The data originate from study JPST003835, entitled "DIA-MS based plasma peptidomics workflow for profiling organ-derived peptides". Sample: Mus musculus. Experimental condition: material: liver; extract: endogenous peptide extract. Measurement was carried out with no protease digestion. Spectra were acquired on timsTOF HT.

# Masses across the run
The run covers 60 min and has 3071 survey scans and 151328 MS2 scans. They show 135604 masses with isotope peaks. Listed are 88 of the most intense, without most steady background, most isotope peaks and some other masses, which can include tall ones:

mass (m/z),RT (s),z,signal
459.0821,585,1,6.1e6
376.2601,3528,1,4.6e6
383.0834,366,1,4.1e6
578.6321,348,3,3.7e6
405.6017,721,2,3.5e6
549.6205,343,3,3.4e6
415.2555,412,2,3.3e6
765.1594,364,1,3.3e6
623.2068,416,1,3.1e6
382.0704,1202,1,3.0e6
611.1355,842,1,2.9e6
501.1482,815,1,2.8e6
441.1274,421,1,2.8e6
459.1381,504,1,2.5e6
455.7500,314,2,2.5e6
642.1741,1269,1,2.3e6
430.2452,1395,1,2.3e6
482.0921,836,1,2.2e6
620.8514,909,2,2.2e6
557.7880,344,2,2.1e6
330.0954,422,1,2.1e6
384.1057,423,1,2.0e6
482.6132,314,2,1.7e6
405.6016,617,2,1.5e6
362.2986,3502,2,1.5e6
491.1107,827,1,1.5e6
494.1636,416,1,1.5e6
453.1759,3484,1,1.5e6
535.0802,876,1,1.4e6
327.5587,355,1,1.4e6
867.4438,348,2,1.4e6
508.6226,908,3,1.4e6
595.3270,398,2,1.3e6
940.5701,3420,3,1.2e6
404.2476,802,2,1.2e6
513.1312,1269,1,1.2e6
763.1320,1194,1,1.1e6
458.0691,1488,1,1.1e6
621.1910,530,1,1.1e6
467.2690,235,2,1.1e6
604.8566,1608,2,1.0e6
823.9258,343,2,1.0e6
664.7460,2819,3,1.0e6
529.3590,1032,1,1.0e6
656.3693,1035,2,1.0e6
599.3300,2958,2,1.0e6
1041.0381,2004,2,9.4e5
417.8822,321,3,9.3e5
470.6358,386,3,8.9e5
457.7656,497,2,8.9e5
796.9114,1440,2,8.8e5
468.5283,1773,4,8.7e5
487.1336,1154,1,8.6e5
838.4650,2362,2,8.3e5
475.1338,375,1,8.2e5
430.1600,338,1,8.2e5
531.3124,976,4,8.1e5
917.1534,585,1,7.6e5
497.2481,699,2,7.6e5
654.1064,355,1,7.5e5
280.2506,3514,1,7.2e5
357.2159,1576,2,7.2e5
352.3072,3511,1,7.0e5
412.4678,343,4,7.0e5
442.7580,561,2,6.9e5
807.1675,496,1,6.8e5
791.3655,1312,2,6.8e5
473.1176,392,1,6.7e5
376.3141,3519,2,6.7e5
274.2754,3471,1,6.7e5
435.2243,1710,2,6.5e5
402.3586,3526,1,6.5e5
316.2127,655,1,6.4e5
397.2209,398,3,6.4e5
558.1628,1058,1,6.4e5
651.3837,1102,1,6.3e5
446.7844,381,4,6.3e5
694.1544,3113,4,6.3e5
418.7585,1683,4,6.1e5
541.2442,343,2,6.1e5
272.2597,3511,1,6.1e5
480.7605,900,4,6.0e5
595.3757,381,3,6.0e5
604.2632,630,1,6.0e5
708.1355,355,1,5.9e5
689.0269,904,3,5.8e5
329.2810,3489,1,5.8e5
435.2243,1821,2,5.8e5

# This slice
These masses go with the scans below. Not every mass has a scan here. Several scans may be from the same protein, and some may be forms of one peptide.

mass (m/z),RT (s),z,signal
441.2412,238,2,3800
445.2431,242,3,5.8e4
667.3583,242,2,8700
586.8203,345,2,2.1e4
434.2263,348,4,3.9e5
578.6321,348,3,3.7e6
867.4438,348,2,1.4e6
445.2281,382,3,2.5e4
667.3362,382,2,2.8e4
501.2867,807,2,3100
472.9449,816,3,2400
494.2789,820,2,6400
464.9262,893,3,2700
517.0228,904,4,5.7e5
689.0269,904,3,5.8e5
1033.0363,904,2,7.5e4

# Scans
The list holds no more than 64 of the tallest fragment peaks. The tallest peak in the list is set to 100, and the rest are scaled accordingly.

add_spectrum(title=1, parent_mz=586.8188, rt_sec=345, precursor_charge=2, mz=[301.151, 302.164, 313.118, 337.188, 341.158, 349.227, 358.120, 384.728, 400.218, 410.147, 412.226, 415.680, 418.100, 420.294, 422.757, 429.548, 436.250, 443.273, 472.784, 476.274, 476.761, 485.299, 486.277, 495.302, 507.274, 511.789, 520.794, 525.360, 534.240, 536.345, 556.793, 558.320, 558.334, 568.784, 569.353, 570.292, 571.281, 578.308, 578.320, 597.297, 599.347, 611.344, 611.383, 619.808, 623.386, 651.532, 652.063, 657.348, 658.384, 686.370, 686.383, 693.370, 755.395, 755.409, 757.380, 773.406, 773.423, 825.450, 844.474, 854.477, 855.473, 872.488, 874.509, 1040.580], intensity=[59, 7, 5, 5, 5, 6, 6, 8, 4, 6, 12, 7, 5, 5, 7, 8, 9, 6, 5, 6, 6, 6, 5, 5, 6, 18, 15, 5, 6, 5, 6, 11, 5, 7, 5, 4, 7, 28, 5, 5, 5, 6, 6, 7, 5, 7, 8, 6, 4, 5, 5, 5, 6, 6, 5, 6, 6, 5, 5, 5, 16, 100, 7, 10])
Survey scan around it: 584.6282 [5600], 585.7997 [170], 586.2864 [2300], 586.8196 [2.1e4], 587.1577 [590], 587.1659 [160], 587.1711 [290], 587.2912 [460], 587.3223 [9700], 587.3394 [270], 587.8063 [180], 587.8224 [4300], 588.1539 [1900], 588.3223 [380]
What each peak is: y3 301.151, y4 400.218, b9-H2O++ 476.274, b9-NH3++ 476.761, b10-H2O++ 511.789, b10++ 520.794, b5 558.320, prec-NH3++ 578.308, y6-H2O 597.297, b6 686.383, b7-H2O 755.409, b7 773.423, b8-H2O 854.477, b8-NH3 855.473, b8 872.488, b10 1040.580
Best match: SKKVDQSVPAN
ID confidence: 99%
Source protein: Small ribosomal subunit protein mS31 (Mrps31, Q61733)

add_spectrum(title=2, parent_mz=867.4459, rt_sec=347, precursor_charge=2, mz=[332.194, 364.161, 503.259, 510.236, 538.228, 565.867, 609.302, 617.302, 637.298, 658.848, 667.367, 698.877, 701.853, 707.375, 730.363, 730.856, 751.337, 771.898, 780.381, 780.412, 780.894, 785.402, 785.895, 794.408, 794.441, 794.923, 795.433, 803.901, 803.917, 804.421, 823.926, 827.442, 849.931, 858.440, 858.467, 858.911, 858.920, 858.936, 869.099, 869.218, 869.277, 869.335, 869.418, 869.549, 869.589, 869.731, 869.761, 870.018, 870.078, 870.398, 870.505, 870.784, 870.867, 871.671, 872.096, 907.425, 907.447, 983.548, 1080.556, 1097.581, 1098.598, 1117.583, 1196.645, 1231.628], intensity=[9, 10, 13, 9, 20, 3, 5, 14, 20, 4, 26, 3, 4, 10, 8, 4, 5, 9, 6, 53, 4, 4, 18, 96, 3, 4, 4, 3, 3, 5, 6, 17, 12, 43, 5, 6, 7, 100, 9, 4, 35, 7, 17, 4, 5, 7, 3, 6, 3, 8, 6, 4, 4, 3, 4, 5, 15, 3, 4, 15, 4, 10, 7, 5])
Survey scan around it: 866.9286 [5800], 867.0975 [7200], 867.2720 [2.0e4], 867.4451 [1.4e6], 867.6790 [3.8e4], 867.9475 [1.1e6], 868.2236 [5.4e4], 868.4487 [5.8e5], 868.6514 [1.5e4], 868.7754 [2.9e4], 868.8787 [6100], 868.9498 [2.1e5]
What each peak is: y3 332.194, internal-PEH 364.161, y5 503.259, a5 510.236, b5 538.228, a6 609.302, y6 617.302, b6 637.298, y12-NH3++ 658.848, y12++ 667.367, b13++ 701.853, b14++ 730.363, b7 751.337, y14-NH3++ 771.898, y14++ 780.412, b15-H2O++ 785.402, b15-NH3++ 785.895, b15++ 794.408, y15++ 823.926, y8 827.442, prec-H2O++ 858.440, prec-NH3++ 858.920, b8 907.447, y9 983.548, y10-NH3 1080.556, y10 1097.581, b10 1117.583, y11 1196.645, b11 1231.628
Best match: SSPEHVNRPINGNGKQ
ID confidence: 99%
Source protein: Glutathione S-transferase P 1 (Gstp1, P19157) (or a close relative)

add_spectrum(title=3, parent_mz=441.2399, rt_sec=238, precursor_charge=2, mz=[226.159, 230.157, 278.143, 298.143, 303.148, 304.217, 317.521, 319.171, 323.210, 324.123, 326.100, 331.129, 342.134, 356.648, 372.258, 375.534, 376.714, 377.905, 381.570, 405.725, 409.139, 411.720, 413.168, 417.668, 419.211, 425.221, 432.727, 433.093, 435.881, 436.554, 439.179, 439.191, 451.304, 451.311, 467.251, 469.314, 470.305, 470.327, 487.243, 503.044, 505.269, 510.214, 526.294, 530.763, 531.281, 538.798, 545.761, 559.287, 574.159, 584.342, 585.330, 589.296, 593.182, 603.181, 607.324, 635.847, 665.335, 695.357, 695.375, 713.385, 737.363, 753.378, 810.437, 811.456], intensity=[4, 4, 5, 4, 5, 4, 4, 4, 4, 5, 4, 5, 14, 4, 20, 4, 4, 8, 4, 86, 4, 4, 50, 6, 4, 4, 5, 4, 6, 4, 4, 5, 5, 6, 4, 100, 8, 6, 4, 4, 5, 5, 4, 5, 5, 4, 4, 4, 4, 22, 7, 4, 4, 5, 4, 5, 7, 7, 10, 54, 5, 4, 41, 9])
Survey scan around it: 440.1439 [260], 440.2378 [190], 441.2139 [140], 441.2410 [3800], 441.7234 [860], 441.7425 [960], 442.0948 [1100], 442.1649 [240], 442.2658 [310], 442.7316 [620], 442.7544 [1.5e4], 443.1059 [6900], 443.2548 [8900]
What each peak is: b3 298.143, internal-PPK 323.210, y3 372.258, y7++ 405.725, b4 413.168, prec-NH3++ 432.727, y4-H2O 451.304, y4 469.314, y5 584.342, y6-H2O 695.375, y6 713.385, y7 810.437
Best match: APEDPPKK
ID confidence: 99%
Source protein: Small ribosomal subunit protein mS31 (Mrps31, Q61733)

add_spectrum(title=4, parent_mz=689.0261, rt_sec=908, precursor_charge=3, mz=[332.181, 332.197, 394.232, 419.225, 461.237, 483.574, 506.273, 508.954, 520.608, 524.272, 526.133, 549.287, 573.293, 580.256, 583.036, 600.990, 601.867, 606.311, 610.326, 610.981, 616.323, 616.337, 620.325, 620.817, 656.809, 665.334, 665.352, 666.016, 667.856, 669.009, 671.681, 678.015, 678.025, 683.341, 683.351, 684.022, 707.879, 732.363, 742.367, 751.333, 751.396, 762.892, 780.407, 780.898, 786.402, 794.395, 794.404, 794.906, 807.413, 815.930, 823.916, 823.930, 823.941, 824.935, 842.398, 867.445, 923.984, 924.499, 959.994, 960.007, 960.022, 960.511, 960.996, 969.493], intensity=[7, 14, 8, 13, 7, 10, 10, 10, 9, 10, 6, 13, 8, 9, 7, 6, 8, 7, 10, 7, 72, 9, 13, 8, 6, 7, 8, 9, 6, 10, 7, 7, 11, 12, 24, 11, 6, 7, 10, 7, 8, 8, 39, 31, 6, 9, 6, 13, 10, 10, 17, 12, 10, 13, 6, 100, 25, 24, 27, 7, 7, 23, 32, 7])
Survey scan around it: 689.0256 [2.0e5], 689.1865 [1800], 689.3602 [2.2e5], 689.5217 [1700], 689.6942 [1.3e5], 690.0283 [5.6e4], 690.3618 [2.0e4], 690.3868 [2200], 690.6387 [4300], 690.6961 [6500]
Relative to scan 2, the neutral mass is about 331.18 Da heavier. The peaks in common include scan 2's y14++ and y15++. Moved by the same mass, divided by the ion's charge: scan 2's b13++ to 867.445 (b16++ here), b15++ to 959.994 (b18++ here).
What each peak is: b3 332.197, b4 419.225, y10++ 549.287, y17+++ 616.323, prec-NH3+++ 683.351, b7 732.363, y14++ 780.407, y15++ 823.916, b16++ 867.445, y17++ 923.984, b18++ 959.994
Best match: AFLSSPEHVNRPINGNGKQ
ID confidence: 90%
Source protein: Glutathione S-transferase P 1 (Gstp1, P19157) (or a close relative)

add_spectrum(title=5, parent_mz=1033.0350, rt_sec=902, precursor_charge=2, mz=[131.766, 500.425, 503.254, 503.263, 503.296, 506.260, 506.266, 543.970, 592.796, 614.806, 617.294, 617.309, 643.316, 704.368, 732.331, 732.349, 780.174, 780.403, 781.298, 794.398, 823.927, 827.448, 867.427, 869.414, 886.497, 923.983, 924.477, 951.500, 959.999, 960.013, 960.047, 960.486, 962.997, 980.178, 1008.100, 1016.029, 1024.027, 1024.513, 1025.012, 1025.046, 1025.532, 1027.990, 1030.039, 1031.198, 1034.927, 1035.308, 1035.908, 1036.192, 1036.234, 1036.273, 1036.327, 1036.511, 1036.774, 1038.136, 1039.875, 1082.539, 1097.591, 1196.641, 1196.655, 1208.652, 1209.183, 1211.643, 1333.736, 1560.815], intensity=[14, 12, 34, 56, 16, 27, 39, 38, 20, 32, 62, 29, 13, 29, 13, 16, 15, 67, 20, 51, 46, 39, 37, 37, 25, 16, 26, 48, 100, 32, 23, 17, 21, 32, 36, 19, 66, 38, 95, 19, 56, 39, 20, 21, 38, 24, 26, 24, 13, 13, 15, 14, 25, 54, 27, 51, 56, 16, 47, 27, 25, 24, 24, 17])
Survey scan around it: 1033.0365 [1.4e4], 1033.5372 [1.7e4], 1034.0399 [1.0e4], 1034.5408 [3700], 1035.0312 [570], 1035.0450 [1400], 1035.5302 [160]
The same neutral mass as scan 4, at another charge and at about the same time. Shared peaks include that scan's b7, b16++, b18++, y14++, y15++ and y17++.
What each peak is: y5 503.254, b5 506.260, y6 617.294, b7 732.349, y14++ 780.403, y15++ 823.927, y8 827.448, b16++ 867.427, b8 869.414, y17++ 923.983, y17++ iso1 924.477, b18-NH3++ 951.500, b18++ 959.999, prec-H2O++ 1024.027, prec-NH3++ 1024.513, b10 1082.539, y10 1097.591, y11 1196.655
Best match: AFLSSPEHVNRPINGNGKQ
ID confidence: 99%
Source protein: Glutathione S-transferase P 1 (Gstp1, P19157) (or a close relative)

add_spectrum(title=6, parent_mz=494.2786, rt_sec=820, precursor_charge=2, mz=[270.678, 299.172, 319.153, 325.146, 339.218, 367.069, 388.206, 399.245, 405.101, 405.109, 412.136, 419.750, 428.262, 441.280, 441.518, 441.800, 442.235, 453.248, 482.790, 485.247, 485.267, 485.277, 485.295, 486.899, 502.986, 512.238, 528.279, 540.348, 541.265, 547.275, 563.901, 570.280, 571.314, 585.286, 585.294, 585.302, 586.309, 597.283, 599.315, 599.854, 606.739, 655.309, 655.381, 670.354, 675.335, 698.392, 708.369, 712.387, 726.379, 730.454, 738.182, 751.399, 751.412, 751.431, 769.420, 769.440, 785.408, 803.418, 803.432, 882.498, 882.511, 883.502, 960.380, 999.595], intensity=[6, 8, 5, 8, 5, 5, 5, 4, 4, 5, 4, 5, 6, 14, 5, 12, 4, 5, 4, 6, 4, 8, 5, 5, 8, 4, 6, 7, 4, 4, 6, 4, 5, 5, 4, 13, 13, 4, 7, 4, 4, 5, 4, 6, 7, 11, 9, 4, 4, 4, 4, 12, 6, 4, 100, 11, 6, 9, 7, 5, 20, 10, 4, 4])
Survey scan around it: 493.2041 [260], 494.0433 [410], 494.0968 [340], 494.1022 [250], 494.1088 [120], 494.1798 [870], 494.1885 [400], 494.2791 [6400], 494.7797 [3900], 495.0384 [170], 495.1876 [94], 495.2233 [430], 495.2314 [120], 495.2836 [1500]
What each peak is: b6++ 270.678, b5 441.280, prec-H2O++ 485.277, b6 540.348, y6 547.275, b7 655.381, y8 675.335, b8 712.387, b9-H2O 751.412, b9 769.420, y9-H2O 785.408, y9 803.432, b10 882.498
Best match: ALKGAVDGGLS
ID confidence: 99%
Source protein: Large ribosomal subunit protein uL18 (Rpl5, P47962)

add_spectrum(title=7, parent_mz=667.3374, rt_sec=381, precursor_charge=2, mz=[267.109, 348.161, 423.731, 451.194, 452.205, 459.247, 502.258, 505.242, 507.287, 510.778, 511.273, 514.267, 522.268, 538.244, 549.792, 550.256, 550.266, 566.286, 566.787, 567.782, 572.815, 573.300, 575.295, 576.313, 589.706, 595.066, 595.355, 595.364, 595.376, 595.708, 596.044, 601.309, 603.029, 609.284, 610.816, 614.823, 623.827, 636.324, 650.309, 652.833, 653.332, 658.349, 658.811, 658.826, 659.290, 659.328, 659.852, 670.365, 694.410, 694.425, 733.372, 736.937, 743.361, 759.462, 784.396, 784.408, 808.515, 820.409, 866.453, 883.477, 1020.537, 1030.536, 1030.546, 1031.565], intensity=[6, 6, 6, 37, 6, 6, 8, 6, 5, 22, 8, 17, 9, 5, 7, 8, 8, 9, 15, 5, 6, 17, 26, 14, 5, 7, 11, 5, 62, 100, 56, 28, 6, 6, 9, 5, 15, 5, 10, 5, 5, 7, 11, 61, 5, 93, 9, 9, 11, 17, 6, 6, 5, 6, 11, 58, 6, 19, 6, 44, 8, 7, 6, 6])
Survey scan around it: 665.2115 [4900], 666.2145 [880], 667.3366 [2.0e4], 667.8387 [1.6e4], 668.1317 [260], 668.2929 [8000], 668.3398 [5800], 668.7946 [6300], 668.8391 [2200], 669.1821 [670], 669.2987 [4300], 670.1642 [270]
What each peak is: b4 451.194, y9-NH3++ 502.258, y5 514.267, a5 522.268, b5 550.266, y10-H2O++ 566.286, y10++ 575.295, b11++ 601.309, y11++ 623.827, y6-NH3 653.332, prec-NH3++ 658.826, prec-NH3++ iso1 659.328, y6 670.365, internal-PEHVNR 733.372, y7 784.408, b7 820.409, y8-NH3 866.453, y8 883.477, y9 1020.537, b9 1030.546
Best match: SPEHVNRPINGN
ID confidence: 99%
Source protein: Glutathione S-transferase P 1 (Gstp1, P19157) (or a close relative)

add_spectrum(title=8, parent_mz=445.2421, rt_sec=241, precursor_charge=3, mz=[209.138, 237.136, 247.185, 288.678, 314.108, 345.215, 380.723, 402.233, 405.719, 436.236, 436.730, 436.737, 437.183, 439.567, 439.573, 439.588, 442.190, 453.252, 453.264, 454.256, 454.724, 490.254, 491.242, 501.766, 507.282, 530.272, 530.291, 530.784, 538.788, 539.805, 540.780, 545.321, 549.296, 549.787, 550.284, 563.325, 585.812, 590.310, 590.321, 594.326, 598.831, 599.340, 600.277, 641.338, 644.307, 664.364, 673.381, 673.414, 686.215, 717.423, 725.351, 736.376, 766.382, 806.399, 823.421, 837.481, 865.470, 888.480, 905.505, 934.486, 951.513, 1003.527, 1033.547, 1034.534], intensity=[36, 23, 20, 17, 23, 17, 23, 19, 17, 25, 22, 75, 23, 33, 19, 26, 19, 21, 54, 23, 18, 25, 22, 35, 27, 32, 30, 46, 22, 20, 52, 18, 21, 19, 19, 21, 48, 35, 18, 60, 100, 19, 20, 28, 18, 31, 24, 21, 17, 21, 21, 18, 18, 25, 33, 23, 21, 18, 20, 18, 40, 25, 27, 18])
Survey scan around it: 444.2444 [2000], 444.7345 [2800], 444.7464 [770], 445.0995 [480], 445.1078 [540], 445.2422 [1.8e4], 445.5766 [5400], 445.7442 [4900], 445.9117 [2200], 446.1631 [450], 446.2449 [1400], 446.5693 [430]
Relative to scan 2, this peptide measures about 400.17 Da lighter. Shifted by that mass, divided by the ion's charge: scan 2's b8 to 507.282 (b4 here), b10 to 717.423 (b6 here), b13++ to 501.766 (b9++ here), b14++ to 530.272 (b10++ here), b15++ to 594.326 (b11++ here).
What each peak is: a2 209.138, b2 237.136, b8-NH3++ 436.236, prec-NH3+++ 439.567, b4-NH3 490.254, b9++ 501.766, b4 507.282, b10++ 530.272, y10-NH3++ 540.780, y10++ 549.296, b11-NH3++ 585.812, y11-NH3++ 590.310, b11++ 594.326, y11++ 598.831, y6-NH3 600.277, b6 717.423, b8 888.480
Best match: HVNRPINGNGKQ
ID confidence: 99%
Source protein: Glutathione S-transferase P 1 (Gstp1, P19157) (or a close relative)

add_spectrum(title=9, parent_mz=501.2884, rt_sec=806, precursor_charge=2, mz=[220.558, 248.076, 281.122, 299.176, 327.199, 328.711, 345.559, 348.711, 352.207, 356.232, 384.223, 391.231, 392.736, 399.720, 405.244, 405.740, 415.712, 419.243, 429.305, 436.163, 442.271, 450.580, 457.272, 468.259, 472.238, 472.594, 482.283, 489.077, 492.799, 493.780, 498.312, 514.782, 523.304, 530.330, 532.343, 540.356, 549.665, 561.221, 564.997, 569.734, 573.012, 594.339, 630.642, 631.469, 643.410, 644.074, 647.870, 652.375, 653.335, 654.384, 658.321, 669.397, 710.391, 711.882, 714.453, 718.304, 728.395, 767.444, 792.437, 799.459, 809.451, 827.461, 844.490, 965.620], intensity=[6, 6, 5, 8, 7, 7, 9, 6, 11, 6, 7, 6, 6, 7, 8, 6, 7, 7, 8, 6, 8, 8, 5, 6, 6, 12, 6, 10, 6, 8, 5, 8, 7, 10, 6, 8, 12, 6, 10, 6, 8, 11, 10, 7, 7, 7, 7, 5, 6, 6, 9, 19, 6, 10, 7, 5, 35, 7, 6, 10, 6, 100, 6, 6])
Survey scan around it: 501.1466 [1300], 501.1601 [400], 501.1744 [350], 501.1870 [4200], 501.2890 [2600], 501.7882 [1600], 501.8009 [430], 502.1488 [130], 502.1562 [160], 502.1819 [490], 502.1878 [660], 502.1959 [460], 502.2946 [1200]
What each peak is: internal-KGAV 356.232, b5 472.238, y6 530.330, y7 643.410, b8-H2O 710.391, y8 714.453, b8 728.395, b9-H2O 809.451, b9 827.461
Best match: ASEAIKGAVVG
ID confidence: 99%
Source protein: Stress-70 protein, mitochondrial (Hspa9, P38647)

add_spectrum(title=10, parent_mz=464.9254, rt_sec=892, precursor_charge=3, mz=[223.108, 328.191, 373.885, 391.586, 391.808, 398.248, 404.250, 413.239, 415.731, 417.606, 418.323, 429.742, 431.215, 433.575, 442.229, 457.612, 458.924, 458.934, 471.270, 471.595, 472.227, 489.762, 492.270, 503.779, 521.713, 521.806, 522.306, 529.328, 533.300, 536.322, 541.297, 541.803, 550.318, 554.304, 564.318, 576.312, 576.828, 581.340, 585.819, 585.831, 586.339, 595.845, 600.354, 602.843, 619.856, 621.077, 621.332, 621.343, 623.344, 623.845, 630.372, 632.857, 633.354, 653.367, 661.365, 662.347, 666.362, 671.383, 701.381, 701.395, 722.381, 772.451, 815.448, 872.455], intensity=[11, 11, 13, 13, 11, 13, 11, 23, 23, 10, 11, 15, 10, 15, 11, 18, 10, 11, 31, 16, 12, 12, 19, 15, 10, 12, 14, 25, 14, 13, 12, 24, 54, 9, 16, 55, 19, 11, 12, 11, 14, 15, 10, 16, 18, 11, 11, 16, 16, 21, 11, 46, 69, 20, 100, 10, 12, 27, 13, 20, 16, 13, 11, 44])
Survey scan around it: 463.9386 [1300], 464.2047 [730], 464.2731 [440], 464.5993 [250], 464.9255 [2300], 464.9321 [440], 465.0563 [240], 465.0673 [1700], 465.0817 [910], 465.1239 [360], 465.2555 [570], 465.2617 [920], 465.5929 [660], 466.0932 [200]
What each peak is: y2 223.108, internal-GLAR 398.248, prec-H2O+++ 458.924, y5 564.318, y11++ 576.312, b12-H2O++ 576.828, b12++ 585.831, y6 621.332, y12-H2O++ 623.845, y12++ 632.857, y12++ iso1 633.354, b7-H2O 653.367, y13++ 661.365, b7 671.383, y7 722.381
Best match: AGLARTTTGNKVFG
ID confidence: 99%
Source protein: Large ribosomal subunit protein uL18 (Rpl5, P47962)

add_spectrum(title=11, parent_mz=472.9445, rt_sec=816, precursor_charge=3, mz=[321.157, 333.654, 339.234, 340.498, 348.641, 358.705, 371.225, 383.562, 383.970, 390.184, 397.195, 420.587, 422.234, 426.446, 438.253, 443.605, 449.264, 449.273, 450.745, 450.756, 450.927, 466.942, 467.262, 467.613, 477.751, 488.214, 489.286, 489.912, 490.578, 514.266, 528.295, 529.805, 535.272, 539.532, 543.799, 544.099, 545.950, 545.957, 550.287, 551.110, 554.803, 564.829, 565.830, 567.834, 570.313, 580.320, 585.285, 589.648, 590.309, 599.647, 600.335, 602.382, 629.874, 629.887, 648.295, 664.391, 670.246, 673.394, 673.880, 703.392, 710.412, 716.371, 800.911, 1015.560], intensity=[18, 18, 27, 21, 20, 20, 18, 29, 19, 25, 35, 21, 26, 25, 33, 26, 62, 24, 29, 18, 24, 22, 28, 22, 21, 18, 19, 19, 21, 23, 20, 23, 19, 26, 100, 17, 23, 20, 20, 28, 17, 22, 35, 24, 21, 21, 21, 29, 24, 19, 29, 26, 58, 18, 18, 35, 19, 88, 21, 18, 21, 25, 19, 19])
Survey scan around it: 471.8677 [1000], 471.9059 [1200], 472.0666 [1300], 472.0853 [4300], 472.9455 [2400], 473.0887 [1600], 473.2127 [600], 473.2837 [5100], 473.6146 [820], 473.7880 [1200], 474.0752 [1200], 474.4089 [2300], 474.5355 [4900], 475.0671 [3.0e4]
What each peak is: y8-NH3++ 371.225, y13+++ 449.264, prec-H2O+++ 466.942, prec-NH3+++ 467.262, b11++ 543.799, y11++ 565.830, b12-H2O++ 570.313, y6 602.382, y12++ 629.874, y13-H2O++ 664.391, y13++ 673.394, b7 716.371, b10 1015.560
Best match: ASKERSGVSLAALK
ID confidence: 99%
Source protein: Histone H1.4 (H1-4, P43274) (or a close relative)

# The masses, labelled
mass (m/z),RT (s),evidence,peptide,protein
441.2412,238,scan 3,APEDPPKK,Mrps31
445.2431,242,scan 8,HVNRPINGNGKQ,Gstp1 (or a close relative)
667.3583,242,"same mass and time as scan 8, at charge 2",HVNRPINGNGKQ,Gstp1 (or a close relative)
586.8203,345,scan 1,SKKVDQSVPAN,Mrps31
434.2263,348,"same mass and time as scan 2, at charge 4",SSPEHVNRPINGNGKQ,Gstp1 (or a close relative)
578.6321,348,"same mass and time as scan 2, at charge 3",SSPEHVNRPINGNGKQ,Gstp1 (or a close relative)
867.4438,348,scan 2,SSPEHVNRPINGNGKQ,Gstp1 (or a close relative)
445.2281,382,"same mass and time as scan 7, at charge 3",SPEHVNRPINGN,Gstp1 (or a close relative)
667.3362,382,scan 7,SPEHVNRPINGN,Gstp1 (or a close relative)
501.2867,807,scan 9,ASEAIKGAVVG,Hspa9
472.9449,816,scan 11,ASKERSGVSLAALK,H1-4 (or a close relative)
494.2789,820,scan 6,ALKGAVDGGLS,Rpl5
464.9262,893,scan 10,AGLARTTTGNKVFG,Rpl5
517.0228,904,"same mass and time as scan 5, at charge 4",AFLSSPEHVNRPINGNGKQ,Gstp1 (or a close relative)
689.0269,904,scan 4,AFLSSPEHVNRPINGNGKQ,Gstp1 (or a close relative)
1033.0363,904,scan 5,AFLSSPEHVNRPINGNGKQ,Gstp1 (or a close relative)

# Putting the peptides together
- Scans 1 and 3: 2 peptides of Small ribosomal subunit protein mS31 (Mrps31, Q61733). These scans cover residues 57-67 and 128-135 of its 384 residues.
- Scans 2, 4, 5, 7 and 8: 4 peptides of Glutathione S-transferase P 1 (Gstp1, P19157). These scans cover residues 192-210 of its 210 residues. Each could also come from a close relative.
- Scans 6 and 10: 2 peptides of Large ribosomal subunit protein uL18 (Rpl5, P47962). These scans cover residues 148-172 of its 297 residues.